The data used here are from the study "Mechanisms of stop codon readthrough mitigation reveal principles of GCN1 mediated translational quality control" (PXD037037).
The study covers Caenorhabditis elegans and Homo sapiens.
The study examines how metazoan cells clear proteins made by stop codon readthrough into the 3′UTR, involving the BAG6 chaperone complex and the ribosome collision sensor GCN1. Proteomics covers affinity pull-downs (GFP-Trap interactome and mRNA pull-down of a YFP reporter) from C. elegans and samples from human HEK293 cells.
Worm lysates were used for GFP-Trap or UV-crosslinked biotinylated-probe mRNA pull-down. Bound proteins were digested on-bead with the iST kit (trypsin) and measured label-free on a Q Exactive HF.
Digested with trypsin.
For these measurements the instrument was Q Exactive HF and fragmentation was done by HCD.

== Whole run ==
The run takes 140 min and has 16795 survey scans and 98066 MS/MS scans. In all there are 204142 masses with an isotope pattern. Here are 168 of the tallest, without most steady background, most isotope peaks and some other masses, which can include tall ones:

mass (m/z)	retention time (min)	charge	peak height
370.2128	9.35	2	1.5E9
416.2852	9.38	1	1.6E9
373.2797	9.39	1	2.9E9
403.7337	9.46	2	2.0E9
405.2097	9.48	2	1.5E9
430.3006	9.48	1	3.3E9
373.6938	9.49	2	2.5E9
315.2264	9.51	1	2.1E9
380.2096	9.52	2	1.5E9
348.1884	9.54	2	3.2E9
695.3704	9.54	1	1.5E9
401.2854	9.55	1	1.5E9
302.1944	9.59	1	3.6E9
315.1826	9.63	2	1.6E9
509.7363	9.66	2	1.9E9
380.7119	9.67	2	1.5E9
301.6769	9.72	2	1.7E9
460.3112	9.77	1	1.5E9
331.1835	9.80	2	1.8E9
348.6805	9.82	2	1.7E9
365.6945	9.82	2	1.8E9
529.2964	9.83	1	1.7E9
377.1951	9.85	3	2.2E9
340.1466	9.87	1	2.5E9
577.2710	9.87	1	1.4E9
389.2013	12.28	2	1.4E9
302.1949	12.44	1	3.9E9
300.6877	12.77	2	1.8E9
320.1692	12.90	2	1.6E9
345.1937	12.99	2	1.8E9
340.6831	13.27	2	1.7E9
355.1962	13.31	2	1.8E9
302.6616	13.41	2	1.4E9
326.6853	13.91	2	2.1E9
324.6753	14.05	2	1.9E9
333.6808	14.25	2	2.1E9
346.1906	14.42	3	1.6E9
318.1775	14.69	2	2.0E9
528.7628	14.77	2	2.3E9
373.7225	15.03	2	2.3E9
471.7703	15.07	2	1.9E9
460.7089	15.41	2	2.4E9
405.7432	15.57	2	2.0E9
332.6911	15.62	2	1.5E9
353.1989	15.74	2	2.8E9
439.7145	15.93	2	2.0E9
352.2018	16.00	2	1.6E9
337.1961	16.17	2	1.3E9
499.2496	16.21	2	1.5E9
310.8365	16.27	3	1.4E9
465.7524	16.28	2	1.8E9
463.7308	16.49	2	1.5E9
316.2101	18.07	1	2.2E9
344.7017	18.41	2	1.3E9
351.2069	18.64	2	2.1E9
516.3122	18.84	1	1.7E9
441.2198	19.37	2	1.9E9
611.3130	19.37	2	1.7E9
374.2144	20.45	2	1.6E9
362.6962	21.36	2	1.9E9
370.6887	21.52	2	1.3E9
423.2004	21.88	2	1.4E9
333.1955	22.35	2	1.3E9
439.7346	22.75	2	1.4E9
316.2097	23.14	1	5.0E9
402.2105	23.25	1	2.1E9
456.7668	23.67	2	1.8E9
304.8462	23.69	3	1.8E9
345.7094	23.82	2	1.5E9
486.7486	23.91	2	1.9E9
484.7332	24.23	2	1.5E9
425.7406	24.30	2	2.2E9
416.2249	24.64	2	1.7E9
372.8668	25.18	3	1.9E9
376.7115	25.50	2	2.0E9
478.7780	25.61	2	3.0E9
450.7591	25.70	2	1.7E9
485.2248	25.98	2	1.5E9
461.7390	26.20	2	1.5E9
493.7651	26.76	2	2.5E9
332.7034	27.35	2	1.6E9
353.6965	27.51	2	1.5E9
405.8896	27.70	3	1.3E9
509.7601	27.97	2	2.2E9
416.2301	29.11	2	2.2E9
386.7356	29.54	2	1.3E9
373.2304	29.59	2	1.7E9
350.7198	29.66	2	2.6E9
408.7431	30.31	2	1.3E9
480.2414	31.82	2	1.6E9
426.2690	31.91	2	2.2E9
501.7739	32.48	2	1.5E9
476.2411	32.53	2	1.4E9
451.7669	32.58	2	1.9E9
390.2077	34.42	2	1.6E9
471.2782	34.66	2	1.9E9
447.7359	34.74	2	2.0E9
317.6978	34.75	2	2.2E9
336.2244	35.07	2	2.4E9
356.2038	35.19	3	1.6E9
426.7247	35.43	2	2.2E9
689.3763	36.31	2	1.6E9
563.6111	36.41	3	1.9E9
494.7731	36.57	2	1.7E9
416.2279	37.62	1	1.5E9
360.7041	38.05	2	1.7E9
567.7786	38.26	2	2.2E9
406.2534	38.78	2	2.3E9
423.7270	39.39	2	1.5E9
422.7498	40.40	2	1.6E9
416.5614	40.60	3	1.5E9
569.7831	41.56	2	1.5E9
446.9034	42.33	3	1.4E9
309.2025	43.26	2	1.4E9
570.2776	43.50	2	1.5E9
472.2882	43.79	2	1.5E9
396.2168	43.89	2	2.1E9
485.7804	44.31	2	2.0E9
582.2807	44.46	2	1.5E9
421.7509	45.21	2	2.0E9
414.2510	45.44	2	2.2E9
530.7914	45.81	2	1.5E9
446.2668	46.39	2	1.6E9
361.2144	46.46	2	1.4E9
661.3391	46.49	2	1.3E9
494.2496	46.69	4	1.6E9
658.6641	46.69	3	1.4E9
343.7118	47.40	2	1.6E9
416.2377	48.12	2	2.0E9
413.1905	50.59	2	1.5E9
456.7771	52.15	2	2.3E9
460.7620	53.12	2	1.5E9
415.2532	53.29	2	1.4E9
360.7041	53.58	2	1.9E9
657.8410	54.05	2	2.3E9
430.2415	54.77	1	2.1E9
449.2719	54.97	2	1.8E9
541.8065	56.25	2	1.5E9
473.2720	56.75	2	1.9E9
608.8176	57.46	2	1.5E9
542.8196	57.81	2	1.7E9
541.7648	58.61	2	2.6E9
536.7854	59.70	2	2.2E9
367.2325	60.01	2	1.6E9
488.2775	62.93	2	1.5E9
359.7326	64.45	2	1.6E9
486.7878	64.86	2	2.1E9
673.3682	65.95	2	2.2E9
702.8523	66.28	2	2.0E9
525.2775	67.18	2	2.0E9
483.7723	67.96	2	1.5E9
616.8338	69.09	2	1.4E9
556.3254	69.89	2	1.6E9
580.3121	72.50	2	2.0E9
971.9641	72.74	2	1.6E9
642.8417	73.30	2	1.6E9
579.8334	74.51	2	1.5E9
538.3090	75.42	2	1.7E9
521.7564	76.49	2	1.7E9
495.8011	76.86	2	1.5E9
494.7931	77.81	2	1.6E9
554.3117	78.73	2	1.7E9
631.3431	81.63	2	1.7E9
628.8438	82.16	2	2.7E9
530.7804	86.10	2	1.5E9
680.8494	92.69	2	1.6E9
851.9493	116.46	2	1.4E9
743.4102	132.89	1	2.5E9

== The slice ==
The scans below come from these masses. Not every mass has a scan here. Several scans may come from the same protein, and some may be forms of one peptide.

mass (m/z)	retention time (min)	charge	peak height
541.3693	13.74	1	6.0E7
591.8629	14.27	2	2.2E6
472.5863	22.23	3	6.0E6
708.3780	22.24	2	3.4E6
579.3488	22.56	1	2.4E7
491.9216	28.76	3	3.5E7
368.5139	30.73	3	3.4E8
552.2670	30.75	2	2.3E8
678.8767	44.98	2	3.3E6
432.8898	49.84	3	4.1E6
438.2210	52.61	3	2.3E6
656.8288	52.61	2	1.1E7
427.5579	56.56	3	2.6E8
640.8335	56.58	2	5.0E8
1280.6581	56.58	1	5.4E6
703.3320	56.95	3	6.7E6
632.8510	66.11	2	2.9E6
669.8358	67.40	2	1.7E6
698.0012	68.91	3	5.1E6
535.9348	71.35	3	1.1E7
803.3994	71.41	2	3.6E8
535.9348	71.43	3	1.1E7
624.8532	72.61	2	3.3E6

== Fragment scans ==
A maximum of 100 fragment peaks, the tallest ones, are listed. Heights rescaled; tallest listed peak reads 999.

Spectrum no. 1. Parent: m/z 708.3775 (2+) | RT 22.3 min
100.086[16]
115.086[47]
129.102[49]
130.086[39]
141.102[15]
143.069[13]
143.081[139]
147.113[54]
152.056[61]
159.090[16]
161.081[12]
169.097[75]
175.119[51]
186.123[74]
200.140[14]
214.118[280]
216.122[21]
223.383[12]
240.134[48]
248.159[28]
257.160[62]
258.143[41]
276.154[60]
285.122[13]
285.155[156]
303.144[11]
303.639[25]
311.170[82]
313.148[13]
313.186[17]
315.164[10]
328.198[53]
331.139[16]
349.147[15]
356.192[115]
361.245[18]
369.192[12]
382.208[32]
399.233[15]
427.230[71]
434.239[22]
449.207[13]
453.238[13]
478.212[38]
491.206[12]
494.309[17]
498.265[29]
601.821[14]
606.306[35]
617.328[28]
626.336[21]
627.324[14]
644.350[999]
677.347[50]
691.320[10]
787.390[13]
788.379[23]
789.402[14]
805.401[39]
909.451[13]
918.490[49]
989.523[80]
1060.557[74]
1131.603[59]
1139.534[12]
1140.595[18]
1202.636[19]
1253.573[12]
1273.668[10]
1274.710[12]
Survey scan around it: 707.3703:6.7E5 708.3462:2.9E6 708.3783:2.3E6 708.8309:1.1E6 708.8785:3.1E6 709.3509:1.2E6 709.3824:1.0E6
Suggested sequence: AAAAAAALQAKSDEK
Conf.: 99%
Peak annotations:
  115.086 a2
  129.102 y1-H2O
  130.086 y1-NH3
  143.081 b2
  147.113 y1
  186.123 a3
  200.140 internal AK
  214.118 b3
  257.160 a4
  258.143 y2-H2O
  276.154 y2
  285.155 b4
  313.186 internal ALQ
  328.198 a5
  356.192 b5
  399.233 a6
  427.230 b6
  478.212 y4
  498.265 b7
  601.821 y12 2+
  606.306 y5
  677.347 y6
  787.390 y7-H2O
  788.379 y7-NH3
  805.401 y7
  918.490 y8
  989.523 y9
  1060.557 y10
  1131.603 y11
  1140.595 b13
  1202.636 y12
  1273.668 y13

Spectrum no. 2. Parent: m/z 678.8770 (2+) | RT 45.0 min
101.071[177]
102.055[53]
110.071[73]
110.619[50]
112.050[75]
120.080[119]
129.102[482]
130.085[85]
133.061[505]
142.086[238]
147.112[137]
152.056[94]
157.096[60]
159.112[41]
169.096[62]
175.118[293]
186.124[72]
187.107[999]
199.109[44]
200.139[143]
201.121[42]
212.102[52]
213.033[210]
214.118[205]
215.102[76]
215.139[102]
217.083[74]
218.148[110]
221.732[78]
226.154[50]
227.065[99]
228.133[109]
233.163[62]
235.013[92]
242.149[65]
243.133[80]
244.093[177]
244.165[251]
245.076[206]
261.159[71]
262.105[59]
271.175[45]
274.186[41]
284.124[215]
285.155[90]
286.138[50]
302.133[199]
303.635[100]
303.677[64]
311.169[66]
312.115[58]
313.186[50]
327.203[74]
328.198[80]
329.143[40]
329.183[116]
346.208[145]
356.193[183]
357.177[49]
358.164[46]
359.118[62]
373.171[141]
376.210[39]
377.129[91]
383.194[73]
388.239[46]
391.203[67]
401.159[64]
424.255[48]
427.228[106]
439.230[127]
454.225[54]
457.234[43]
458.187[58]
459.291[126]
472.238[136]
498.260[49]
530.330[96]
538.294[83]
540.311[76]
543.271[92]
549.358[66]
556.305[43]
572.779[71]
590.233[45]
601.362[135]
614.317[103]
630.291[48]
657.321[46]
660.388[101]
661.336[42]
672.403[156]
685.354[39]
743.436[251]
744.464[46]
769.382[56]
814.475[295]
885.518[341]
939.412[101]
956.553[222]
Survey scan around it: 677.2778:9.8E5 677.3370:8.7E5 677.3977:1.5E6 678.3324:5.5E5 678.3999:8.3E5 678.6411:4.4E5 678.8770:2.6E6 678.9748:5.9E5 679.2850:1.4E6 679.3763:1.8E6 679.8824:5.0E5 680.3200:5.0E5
Suggested sequence: VDK(cm)AAAAAAALQAK
Conf.: 75%
Other possibilities: anything else 25%
Peak annotations:
  101.071 imm. Q
  129.102 y1-H2O
  130.085 y1-NH3
  147.112 y1
  187.107 a2
  200.139 y2-H2O
  201.121 y2-NH3
  214.118 internal AAA
  215.102 b2
  218.148 y2
  285.155 internal AAAA
  313.186 internal ALQ
  327.203 internal AAAL
  328.198 y7-NH3 2+
  329.183 y3-NH3
  346.208 y3
  373.171 internal DK(cm)A
  383.194 b3-H2O
  454.225 b4-H2O
  459.291 y4
  472.238 b4
  530.330 y5
  543.271 b5
  601.362 y6
  614.317 b6
  672.403 y7
  685.354 b7
  743.436 y8
  814.475 y9
  885.518 y10
  956.553 y11

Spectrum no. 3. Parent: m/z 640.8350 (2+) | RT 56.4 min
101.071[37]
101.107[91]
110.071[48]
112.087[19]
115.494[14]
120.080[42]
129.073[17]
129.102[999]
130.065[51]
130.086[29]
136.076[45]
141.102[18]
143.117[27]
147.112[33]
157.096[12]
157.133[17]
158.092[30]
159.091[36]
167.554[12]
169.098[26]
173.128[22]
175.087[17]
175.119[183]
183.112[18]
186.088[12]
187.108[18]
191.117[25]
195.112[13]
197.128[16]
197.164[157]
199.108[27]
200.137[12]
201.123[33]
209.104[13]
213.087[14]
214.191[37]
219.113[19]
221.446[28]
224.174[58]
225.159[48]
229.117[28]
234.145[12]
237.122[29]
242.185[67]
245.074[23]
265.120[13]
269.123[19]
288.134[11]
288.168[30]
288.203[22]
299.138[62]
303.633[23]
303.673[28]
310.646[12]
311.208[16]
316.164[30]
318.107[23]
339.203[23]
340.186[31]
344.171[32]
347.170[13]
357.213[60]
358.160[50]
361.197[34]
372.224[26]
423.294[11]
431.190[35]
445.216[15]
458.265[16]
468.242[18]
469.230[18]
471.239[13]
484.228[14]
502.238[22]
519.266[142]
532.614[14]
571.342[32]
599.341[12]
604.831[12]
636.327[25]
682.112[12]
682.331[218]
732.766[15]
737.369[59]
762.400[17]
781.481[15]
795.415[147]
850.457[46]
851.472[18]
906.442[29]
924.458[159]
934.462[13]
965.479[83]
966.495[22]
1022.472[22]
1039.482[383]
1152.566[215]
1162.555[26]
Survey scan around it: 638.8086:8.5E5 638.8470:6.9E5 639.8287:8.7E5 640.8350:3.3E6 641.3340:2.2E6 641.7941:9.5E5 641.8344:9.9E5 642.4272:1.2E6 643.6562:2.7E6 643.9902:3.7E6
Suggested sequence: KLDELYGTWR
Conf.: 99%
Peak annotations:
  101.107 a1
  112.087 imm. R-NH3
  136.076 imm. Y
  158.092 y1-NH3
  159.091 imm. W
  175.119 y1
  201.123 internal LD-CO
  214.191 a2
  224.174 b2-H2O
  225.159 b2-NH3
  229.117 internal LD
  242.185 b2
  245.074 internal DE
  288.134 internal TW
  339.203 b3-H2O
  340.186 b3-NH3
  344.171 y2-NH3
  357.213 b3
  358.160 internal LDE
  361.197 y2
  445.216 y3-NH3
  468.242 b4-H2O
  469.230 b4-NH3
  502.238 y4-NH3
  519.266 y4
  571.342 a5
  599.341 b5
  682.331 y5
  762.400 b6
  795.415 y6
  906.442 y7-H2O
  924.458 y7
  1039.482 y8
  1152.566 y9

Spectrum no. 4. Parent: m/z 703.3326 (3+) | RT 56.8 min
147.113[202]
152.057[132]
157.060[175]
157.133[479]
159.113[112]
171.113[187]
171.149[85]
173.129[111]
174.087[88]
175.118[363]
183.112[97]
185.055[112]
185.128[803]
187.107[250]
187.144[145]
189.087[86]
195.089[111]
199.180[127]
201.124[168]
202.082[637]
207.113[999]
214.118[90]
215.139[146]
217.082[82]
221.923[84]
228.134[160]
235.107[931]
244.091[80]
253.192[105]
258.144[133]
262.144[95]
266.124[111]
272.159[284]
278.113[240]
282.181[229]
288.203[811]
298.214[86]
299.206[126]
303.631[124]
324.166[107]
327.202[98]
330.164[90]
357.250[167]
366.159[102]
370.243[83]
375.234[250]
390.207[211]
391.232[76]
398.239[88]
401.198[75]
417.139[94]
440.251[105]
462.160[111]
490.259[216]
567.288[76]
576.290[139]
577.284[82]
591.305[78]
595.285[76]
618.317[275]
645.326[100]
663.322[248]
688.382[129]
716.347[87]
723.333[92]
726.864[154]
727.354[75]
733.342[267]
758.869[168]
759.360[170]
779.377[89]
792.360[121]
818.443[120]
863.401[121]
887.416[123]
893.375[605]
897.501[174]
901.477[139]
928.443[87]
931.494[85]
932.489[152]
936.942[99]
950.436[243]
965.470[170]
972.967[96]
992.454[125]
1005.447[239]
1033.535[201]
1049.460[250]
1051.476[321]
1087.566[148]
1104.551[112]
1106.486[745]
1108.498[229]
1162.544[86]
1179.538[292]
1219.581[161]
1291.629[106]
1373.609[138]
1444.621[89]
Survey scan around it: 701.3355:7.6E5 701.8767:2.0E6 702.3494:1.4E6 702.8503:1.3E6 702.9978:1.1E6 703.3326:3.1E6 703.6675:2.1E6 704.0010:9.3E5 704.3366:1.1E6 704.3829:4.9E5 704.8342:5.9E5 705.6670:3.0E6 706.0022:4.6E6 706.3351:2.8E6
Suggested sequence: SNYNLPMHK(cm)M(ox)INTDLSR
Conf.: 40%
Other possibilities: anything else 60%
Peak annotations:
  174.087 a2
  175.118 y1
  185.055 b2-NH3
  202.082 b2
  375.234 y3
  462.160 b4-NH3
  490.259 y4
  567.288 y9-H2O 2+
  576.290 y9 2+
  591.305 y5
  726.864 y12-CH4SO 2+
  758.869 y12 2+
  759.360 b12 2+
  818.443 y7
  901.477 y8-CH4SO
  965.470 y8
  1087.566 y9-CH4SO

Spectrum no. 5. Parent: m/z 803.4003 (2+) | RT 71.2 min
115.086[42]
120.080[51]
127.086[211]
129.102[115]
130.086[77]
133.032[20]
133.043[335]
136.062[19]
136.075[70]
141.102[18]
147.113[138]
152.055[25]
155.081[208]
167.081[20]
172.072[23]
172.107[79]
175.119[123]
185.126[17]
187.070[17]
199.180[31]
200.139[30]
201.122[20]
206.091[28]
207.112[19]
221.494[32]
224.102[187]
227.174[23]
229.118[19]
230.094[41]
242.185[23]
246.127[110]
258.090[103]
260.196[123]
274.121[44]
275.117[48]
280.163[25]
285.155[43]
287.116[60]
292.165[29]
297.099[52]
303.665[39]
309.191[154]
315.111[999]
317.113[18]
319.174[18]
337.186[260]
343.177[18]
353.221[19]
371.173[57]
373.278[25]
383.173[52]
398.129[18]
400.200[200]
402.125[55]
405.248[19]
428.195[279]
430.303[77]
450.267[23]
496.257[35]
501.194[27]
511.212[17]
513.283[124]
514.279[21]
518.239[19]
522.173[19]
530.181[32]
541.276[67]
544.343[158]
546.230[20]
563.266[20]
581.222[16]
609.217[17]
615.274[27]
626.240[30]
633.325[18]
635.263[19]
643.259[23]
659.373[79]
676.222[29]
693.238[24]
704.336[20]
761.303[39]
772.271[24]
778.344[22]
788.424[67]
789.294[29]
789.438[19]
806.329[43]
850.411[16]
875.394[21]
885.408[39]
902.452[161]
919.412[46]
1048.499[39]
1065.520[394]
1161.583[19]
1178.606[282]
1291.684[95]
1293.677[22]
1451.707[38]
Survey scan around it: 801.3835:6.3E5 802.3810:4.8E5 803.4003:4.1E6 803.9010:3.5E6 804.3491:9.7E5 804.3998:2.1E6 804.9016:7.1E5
Suggested sequence: GPC(cam)IIYNEDNGIIK
Conf.: 99%
Peak annotations:
  127.086 a2
  129.102 y1-H2O
  130.086 y1-NH3
  133.043 imm. C(cam)
  136.075 imm. Y
  147.113 y1
  155.081 b2
  172.072 internal NG
  199.180 internal II-CO
  227.174 internal II
  230.094 internal PC(cam)-CO
  242.185 y2-H2O
  246.127 internal C(cam)I-CO
  258.090 internal PC(cam)
  260.196 y2
  274.121 internal C(cam)I
  285.155 internal NGI
  287.116 a3
  297.099 b3-H2O
  315.111 b3
  371.173 internal PC(cam)I
  373.278 y3
  400.200 a4
  428.195 b4
  430.303 y4
  513.283 a5
  541.276 b5
  544.343 y5
  659.373 y6
  704.336 b6
  788.424 y7
  902.452 y8
  1048.499 y9-NH3
  1065.520 y9
  1161.583 y10-NH3
  1178.606 y10
  1291.684 y11
  1451.707 y12

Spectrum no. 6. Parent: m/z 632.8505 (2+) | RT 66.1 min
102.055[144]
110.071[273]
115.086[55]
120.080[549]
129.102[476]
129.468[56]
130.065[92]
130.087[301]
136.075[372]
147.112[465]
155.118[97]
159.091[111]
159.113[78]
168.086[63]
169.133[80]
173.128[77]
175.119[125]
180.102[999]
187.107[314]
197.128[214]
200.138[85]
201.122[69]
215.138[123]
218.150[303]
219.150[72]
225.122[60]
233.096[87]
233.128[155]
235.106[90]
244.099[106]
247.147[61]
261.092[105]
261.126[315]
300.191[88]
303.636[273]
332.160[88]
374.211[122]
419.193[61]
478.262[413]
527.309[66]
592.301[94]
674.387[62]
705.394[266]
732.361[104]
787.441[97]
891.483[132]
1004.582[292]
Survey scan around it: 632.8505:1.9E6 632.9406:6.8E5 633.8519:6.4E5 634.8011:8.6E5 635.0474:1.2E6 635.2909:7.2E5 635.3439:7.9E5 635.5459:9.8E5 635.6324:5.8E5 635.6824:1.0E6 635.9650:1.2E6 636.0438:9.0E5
Suggested sequence: IM(ox)LK(cm)LNPYAK
Conf.: 75%
Other possibilities: anything else 25%
Peak annotations:
  129.102 y1-H2O
  130.087 y1-NH3
  136.075 imm. Y
  147.112 y1
  197.128 b2-CH4SO
  200.138 y2-H2O
  201.122 y2-NH3
  218.150 y2
  233.128 a2
  261.126 b2
  332.160 internal PYA
  374.211 b3
  478.262 y4
  592.301 y5
  705.394 y6
  787.441 b6
  891.483 y7
  1004.582 y8

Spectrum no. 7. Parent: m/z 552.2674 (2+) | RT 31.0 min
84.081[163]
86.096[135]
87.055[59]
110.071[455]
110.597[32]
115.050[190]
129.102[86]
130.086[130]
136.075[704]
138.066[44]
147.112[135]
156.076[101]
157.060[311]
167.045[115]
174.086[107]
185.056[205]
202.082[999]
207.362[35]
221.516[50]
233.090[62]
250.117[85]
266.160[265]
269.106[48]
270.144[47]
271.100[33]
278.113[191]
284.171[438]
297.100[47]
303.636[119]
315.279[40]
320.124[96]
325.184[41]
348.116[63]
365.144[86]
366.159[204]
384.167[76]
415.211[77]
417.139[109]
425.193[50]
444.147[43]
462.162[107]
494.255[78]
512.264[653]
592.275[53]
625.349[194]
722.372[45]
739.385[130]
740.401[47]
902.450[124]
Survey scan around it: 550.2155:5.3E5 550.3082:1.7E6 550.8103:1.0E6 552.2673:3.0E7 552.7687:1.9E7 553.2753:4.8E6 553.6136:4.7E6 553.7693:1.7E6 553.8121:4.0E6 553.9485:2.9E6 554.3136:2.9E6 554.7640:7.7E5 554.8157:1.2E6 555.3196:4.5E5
Suggested sequence: SNYNLPMHK
Conf.: 99%
Peak annotations:
  84.081 imm. K-NH3
  86.096 imm. L/I
  87.055 imm. N
  110.071 imm. H
  129.102 y1-H2O
  130.086 y1-NH3
  136.075 imm. Y
  147.112 y1
  174.086 a2
  185.056 b2-NH3
  202.082 b2
  250.117 internal NY-CO
  266.160 y2-H2O
  269.106 internal MH
  278.113 internal NY
  284.171 y2
  325.184 internal NLP
  348.116 b3-NH3
  365.144 b3
  366.159 internal PMH
  415.211 y3
  462.162 b4-NH3
  494.255 y4-H2O
  512.264 y4
  592.275 b5
  625.349 y5
  722.372 y6-NH3
  739.385 y6
  902.450 y7

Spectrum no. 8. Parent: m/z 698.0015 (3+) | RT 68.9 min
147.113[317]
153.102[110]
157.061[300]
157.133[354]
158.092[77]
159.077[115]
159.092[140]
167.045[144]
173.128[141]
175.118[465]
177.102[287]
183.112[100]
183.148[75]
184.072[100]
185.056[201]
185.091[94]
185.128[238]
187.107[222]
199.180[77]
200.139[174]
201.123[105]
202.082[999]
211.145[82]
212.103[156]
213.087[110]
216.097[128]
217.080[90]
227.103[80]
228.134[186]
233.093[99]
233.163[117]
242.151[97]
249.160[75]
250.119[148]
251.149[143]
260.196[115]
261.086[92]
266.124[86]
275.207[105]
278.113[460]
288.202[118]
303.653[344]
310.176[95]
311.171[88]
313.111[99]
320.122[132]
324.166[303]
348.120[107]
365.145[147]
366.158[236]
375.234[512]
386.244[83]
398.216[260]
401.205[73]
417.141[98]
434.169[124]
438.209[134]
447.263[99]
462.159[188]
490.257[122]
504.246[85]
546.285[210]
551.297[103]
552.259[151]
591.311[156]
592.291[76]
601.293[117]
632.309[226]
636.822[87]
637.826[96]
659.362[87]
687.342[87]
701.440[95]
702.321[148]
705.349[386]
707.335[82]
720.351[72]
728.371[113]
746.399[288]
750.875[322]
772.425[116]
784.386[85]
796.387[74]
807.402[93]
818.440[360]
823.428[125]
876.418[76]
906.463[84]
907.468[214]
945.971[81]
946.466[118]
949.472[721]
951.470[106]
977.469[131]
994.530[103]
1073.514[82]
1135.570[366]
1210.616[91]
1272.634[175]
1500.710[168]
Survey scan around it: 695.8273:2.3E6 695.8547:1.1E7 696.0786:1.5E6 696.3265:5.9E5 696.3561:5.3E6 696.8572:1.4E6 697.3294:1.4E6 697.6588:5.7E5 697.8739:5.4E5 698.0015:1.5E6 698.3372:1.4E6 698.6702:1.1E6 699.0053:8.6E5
Relative to scan 7, the neutral mass is about 988.46 Da heavier. The peaks in common include scan 7's b2 and b3. Moved by the same mass: that scan's y1 to 1135.570 (y9 here), y2 to 1272.634 (y10 here), y4 to 1500.710 (y12 here).
Suggested sequence: SNYNLPMHK(cm)MINTDLSR
Conf.: 75%
Other possibilities: anything else 25%
Peak annotations:
  158.092 y1-NH3
  175.118 y1
  184.072 b2-H2O
  185.056 b2-NH3
  202.082 b2
  348.120 b3-NH3
  365.145 b3
  366.158 internal PMH
  375.234 y3
  401.205 y7-NH3 2+
  462.159 b4-NH3
  490.257 y4
  552.259 internal PMHK(cm)
  591.311 y5
  636.822 y10 2+
  687.342 y6-H2O
  705.349 y6
  750.875 y12 2+
  796.387 internal PMHK(cm)MI
  807.402 y13 2+
  818.440 y7
  945.971 y15 2+
  946.466 y15 2+ M+1
  949.472 y8
  1135.570 y9
  1272.634 y10
  1500.710 y12

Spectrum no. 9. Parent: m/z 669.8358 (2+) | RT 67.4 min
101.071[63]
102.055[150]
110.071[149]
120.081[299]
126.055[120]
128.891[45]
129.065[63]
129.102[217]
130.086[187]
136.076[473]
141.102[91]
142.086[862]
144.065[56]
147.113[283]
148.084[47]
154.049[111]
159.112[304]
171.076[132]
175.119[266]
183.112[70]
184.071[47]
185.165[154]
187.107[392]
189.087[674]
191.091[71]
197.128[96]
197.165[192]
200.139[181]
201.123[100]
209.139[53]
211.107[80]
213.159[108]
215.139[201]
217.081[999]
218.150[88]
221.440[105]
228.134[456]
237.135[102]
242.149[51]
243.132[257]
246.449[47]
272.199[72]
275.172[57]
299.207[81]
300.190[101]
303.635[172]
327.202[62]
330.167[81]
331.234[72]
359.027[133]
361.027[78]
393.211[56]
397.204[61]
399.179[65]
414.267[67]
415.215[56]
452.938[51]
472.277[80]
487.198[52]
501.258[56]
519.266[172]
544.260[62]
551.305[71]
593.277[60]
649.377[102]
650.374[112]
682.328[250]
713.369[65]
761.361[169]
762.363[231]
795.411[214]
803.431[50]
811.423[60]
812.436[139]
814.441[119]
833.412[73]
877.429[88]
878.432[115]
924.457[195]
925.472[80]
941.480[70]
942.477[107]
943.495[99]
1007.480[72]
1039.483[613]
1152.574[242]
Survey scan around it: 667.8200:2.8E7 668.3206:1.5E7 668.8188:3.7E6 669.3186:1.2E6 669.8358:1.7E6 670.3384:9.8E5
Relative to scan 3, the neutral mass is about 58.00 Da heavier. Recurring here: that scan's y1, y4, y5, y6, y7, y8 and y9. Moved by the same mass: scan 3's b2 to 300.190, b3 to 415.215.
Suggested sequence: K(cm)LDELYGTWR
Conf.: 75%
Other possibilities: anything else 25%
Peak annotations:
  102.055 imm. E
  136.076 imm. Y
  159.112 a1
  175.119 y1
  272.199 a2
  300.190 b2
  397.204 b3-H2O
  415.215 b3
  501.258 y4-H2O
  519.266 y4
  544.260 b4
  682.328 y5
  795.411 y6
  877.429 b7
  924.457 y7
  1039.483 y8
  1152.574 y9

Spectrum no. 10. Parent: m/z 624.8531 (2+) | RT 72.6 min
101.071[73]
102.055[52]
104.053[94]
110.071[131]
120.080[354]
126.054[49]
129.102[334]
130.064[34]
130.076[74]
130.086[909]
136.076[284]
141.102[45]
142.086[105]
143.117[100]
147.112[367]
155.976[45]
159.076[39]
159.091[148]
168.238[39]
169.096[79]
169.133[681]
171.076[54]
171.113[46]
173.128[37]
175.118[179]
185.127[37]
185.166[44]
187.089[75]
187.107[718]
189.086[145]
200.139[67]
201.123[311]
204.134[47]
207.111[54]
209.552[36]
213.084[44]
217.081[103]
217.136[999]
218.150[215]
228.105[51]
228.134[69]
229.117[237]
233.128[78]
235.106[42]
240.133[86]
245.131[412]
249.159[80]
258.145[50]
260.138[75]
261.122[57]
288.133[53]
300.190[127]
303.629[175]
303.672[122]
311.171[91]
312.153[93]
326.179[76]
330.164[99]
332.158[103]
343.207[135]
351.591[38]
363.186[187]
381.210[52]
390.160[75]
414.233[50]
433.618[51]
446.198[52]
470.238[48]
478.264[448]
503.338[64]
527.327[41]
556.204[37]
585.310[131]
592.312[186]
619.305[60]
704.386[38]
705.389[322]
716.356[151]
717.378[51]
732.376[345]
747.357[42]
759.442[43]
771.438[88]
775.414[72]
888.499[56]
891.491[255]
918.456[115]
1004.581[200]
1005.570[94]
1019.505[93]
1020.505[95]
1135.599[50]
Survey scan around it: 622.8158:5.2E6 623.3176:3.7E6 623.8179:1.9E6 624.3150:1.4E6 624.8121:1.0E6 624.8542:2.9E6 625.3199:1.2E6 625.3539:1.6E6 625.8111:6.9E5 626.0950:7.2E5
Suggested sequence: IMLK(cm)LNPYAK
Conf.: 75%
Other possibilities: anything else 25%
Peak annotations:
  104.053 imm. M
  129.102 y1-H2O
  130.086 y1-NH3
  136.076 imm. Y
  147.112 y1
  200.139 y2-H2O
  201.123 y2-NH3
  217.136 a2
  218.150 y2
  245.131 b2
  332.158 internal PYA
  381.210 y3
  414.233 internal K(cm)LN
  478.264 y4
  592.312 y5
  705.389 y6
  771.438 b6
  891.491 y7
  1004.581 y8
  1135.599 y9

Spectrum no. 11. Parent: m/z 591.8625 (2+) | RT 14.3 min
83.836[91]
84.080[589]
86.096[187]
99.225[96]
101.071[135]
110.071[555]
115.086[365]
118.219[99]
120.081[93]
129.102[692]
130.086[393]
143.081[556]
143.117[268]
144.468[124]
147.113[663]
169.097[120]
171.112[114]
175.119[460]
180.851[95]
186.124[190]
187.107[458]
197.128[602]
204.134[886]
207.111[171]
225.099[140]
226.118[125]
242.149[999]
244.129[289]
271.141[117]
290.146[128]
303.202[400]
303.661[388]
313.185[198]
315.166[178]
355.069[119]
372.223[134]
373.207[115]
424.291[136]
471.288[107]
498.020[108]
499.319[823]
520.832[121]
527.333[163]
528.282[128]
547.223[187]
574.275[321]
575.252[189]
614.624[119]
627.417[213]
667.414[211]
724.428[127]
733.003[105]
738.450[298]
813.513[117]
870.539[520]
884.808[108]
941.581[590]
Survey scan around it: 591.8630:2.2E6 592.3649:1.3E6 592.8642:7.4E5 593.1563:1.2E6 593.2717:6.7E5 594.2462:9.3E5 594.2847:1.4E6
Suggested sequence: AAVAGK(cm)KPVVGK
Conf.: 70%
Other possibilities: anything else 30%
Peak annotations:
  84.080 imm. K-NH3
  115.086 a2
  129.102 y1-H2O
  130.086 y1-NH3
  143.081 b2
  143.117 internal AV-CO
  147.113 y1
  171.112 internal AV
  186.124 y2-H2O
  187.107 y2-NH3
  197.128 internal PV
  204.134 y2
  242.149 b3
  244.129 internal GK(cm)
  303.202 y3
  313.185 b4
  315.166 internal AGK(cm)
  372.223 internal GK(cm)K
  424.291 internal KPVV
  471.288 y9 2+
  499.319 y5
  627.417 y6
  813.513 y7
  870.539 y8
  941.581 y9

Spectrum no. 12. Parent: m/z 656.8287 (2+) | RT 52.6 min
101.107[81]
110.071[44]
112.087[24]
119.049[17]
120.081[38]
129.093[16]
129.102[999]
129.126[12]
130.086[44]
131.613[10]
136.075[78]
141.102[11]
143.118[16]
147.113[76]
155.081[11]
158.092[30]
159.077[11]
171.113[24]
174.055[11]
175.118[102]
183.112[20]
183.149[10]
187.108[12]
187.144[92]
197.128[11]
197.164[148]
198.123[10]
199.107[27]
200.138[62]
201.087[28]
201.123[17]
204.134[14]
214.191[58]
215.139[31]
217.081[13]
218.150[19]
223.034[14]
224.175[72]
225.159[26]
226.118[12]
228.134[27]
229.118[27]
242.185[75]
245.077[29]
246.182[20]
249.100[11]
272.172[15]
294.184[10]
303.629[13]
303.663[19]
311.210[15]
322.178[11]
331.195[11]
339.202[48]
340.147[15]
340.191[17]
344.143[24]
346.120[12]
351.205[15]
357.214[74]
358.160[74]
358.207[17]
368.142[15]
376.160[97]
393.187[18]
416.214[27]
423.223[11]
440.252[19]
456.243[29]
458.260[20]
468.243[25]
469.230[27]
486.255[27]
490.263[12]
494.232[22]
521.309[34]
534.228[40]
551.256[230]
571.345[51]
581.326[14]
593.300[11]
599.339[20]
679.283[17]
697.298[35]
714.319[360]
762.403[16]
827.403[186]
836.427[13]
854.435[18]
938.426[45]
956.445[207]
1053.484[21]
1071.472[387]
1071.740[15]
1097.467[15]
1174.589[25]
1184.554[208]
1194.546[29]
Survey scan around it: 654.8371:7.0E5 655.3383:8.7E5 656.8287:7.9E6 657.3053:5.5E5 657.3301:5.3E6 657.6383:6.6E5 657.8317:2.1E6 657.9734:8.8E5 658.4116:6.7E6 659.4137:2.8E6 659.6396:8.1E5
Against scan 3, this peptide measures about 31.99 Da heavier. Recurring here: scan 3's b2, b3, b5, b6 and y1. Shifted by that mass: that scan's y2 to 393.187, y4 to 551.256, y5 to 714.319, y6 to 827.403, y7 to 956.445.
Suggested sequence: KLDELYGTW(diox)R
Conf.: 90%
Peak annotations:
  101.107 a1
  112.087 imm. R-NH3
  136.075 imm. Y
  158.092 y1-NH3
  159.077 internal GT
  175.118 y1
  201.123 internal LD-CO
  214.191 a2
  217.081 internal DE-CO
  224.175 b2-H2O
  225.159 b2-NH3
  229.118 internal LD
  242.185 b2
  245.077 internal DE
  339.202 b3-H2O
  340.147 internal LDE-H2O
  357.214 b3
  358.160 internal LDE
  376.160 y2-NH3
  393.187 y2
  458.260 a4
  468.243 b4-H2O
  469.230 b4-NH3
  486.255 b4
  494.232 y3
  534.228 y4-NH3
  551.256 y4
  571.345 a5
  581.326 b5-H2O
  599.339 b5
  697.298 y5-NH3
  714.319 y5
  762.403 b6
  827.403 y6
  938.426 y7-H2O
  956.445 y7
  1071.472 y8
  1184.554 y9

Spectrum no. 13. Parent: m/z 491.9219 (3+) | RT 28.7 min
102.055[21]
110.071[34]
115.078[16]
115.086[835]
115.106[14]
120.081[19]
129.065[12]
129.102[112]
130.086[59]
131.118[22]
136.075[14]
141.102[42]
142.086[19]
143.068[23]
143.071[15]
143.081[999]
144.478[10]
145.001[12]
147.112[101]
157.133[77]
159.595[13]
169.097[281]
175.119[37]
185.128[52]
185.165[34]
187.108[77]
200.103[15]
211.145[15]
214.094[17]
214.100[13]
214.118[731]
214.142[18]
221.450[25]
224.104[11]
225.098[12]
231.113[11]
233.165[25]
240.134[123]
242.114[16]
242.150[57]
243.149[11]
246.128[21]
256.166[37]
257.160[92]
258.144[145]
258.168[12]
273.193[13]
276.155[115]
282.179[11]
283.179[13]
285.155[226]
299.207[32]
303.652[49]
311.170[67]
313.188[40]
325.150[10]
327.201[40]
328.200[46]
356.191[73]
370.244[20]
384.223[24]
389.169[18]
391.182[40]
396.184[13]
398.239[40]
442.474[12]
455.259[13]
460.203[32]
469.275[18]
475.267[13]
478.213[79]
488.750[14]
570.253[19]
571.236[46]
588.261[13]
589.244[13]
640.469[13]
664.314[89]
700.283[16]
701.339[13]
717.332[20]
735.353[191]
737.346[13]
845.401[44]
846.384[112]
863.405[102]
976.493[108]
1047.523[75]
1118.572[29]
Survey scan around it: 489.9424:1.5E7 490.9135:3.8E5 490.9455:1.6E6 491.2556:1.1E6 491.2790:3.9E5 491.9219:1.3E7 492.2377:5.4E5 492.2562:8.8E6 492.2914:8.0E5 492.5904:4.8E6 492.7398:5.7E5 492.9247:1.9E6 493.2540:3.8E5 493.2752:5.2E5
Relative to scan 1, this peptide measures about 58.00 Da heavier. Shared peaks include that scan's b2, b3, b4, b5, y1, y2 and y4. Shifted by that mass: scan 1's y5 to 664.314, y6 to 735.353, y7 to 863.405, y8 to 976.493, y9 to 1047.523.
Suggested sequence: AAAAAAALQAK(cm)SDEK
Conf.: 75%
Other possibilities: anything else 25%
Peak annotations:
  102.055 imm. E
  115.086 a2
  129.102 y1-H2O
  130.086 y1-NH3
  143.081 b2
  147.112 y1
  157.133 internal AL-CO
  185.128 internal AL
  200.103 internal QA
  214.118 b3
  242.150 internal LQ
  256.166 internal AAL
  257.160 a4
  258.144 y2-H2O
  276.155 y2
  285.155 b4
  313.188 internal ALQ
  327.201 internal AAAL
  328.200 a5
  356.191 b5
  384.223 internal AALQ
  389.169 internal K(cm)SD
  391.182 y3
  460.203 y4-H2O
  478.213 y4
  488.750 y8 2+
  664.314 y5
  735.353 y6
  845.401 y7-H2O
  846.384 y7-NH3
  863.405 y7
  976.493 y8
  1047.523 y9
  1118.572 y10

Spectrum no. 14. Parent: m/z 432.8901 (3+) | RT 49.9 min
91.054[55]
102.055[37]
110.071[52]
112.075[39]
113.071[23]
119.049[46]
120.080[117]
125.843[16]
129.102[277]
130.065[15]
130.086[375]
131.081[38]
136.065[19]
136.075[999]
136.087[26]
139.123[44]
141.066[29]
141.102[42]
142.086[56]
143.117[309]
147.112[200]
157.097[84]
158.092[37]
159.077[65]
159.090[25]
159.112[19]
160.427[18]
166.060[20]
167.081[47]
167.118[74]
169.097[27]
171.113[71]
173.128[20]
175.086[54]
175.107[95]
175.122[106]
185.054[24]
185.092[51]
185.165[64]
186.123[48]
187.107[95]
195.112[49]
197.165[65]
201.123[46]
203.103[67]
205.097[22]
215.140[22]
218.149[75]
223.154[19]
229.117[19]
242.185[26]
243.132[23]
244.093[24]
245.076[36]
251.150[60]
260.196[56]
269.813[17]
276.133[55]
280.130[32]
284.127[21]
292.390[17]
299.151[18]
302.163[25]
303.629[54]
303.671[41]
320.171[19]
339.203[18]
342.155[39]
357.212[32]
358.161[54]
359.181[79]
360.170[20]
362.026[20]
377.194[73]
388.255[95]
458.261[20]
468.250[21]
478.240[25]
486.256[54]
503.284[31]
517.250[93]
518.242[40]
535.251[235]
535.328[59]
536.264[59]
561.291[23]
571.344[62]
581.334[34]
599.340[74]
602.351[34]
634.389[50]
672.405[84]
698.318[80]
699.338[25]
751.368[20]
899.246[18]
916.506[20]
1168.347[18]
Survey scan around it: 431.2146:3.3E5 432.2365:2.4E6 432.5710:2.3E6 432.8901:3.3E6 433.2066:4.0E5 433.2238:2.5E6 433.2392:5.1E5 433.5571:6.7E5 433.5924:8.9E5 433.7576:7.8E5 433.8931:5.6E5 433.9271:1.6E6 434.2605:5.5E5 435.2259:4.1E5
Against scan 3, this peptide measures about 15.99 Da heavier. Shared peaks include scan 3's b2, b3, b5 and y1. Moved by the same mass: scan 3's y2 to 377.194, y5 to 698.318.
Suggested sequence: KLDELYGTW(ox)R
Conf.: 75%
Other possibilities: anything else 25%
Peak annotations:
  102.055 imm. E
  136.075 imm. Y
  158.092 y1-NH3
  159.090 imm. W
  175.122 y1
  242.185 b2
  339.203 b3-H2O
  357.212 b3
  358.161 internal LDE
  359.181 y2-H2O
  360.170 y2-NH3
  377.194 y2
  458.261 a4
  468.250 b4-H2O
  478.240 y3
  486.256 b4
  517.250 y4-H2O
  518.242 y4-NH3
  571.344 a5
  581.334 b5-H2O
  599.340 b5
  698.318 y5

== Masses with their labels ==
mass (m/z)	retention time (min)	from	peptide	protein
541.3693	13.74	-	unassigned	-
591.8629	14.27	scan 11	AAVAGK(cm)KPVVGK (uncertain)	RPL4, if the peptide is right
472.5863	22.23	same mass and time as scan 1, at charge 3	AAAAAAALQAKSDEK	RPL4
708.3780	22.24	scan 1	AAAAAAALQAKSDEK	RPL4
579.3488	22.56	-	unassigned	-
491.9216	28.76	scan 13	AAAAAAALQAK(cm)SDEK (uncertain)	RPL4, if the peptide is right
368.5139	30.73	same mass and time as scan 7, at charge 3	SNYNLPMHK	RPL4
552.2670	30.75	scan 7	SNYNLPMHK	RPL4
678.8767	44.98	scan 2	VDK(cm)AAAAAAALQAK (uncertain)	RPL4, if the peptide is right
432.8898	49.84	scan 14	KLDELYGTW(ox)R (uncertain)	RPL4, if the peptide is right
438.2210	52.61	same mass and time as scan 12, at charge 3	KLDELYGTW(diox)R	RPL4
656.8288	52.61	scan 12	KLDELYGTW(diox)R	RPL4
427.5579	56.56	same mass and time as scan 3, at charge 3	KLDELYGTWR	RPL4
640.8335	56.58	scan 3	KLDELYGTWR	RPL4
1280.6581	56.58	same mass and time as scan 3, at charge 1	KLDELYGTWR	RPL4
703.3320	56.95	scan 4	SNYNLPMHK(cm)M(ox)INTDLSR (only a guess)	RPL4, if the peptide is right
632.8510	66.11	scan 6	IM(ox)LK(cm)LNPYAK (uncertain)	RPL4, if the peptide is right
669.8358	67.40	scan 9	K(cm)LDELYGTWR (uncertain)	RPL4, if the peptide is right
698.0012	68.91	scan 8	SNYNLPMHK(cm)MINTDLSR (uncertain)	RPL4, if the peptide is right
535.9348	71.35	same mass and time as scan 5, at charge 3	GPC(cam)IIYNEDNGIIK	RPL4
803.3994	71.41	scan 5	GPC(cam)IIYNEDNGIIK	RPL4
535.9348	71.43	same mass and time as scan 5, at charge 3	GPC(cam)IIYNEDNGIIK	RPL4
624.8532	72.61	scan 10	IMLK(cm)LNPYAK (uncertain)	RPL4, if the peptide is right

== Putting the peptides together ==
- Scans 1, 3, 5, 7 and 12: 4 peptides of Large ribosomal subunit protein uL4 (RPL4, P36578, Homo sapiens). These scans cover residues 206-219, 259-268, 275-283 and 354-368 of its 427 residues. Scans 2, 4, 6, 8, 9, 10, 11, 13 and 14 may belong here too.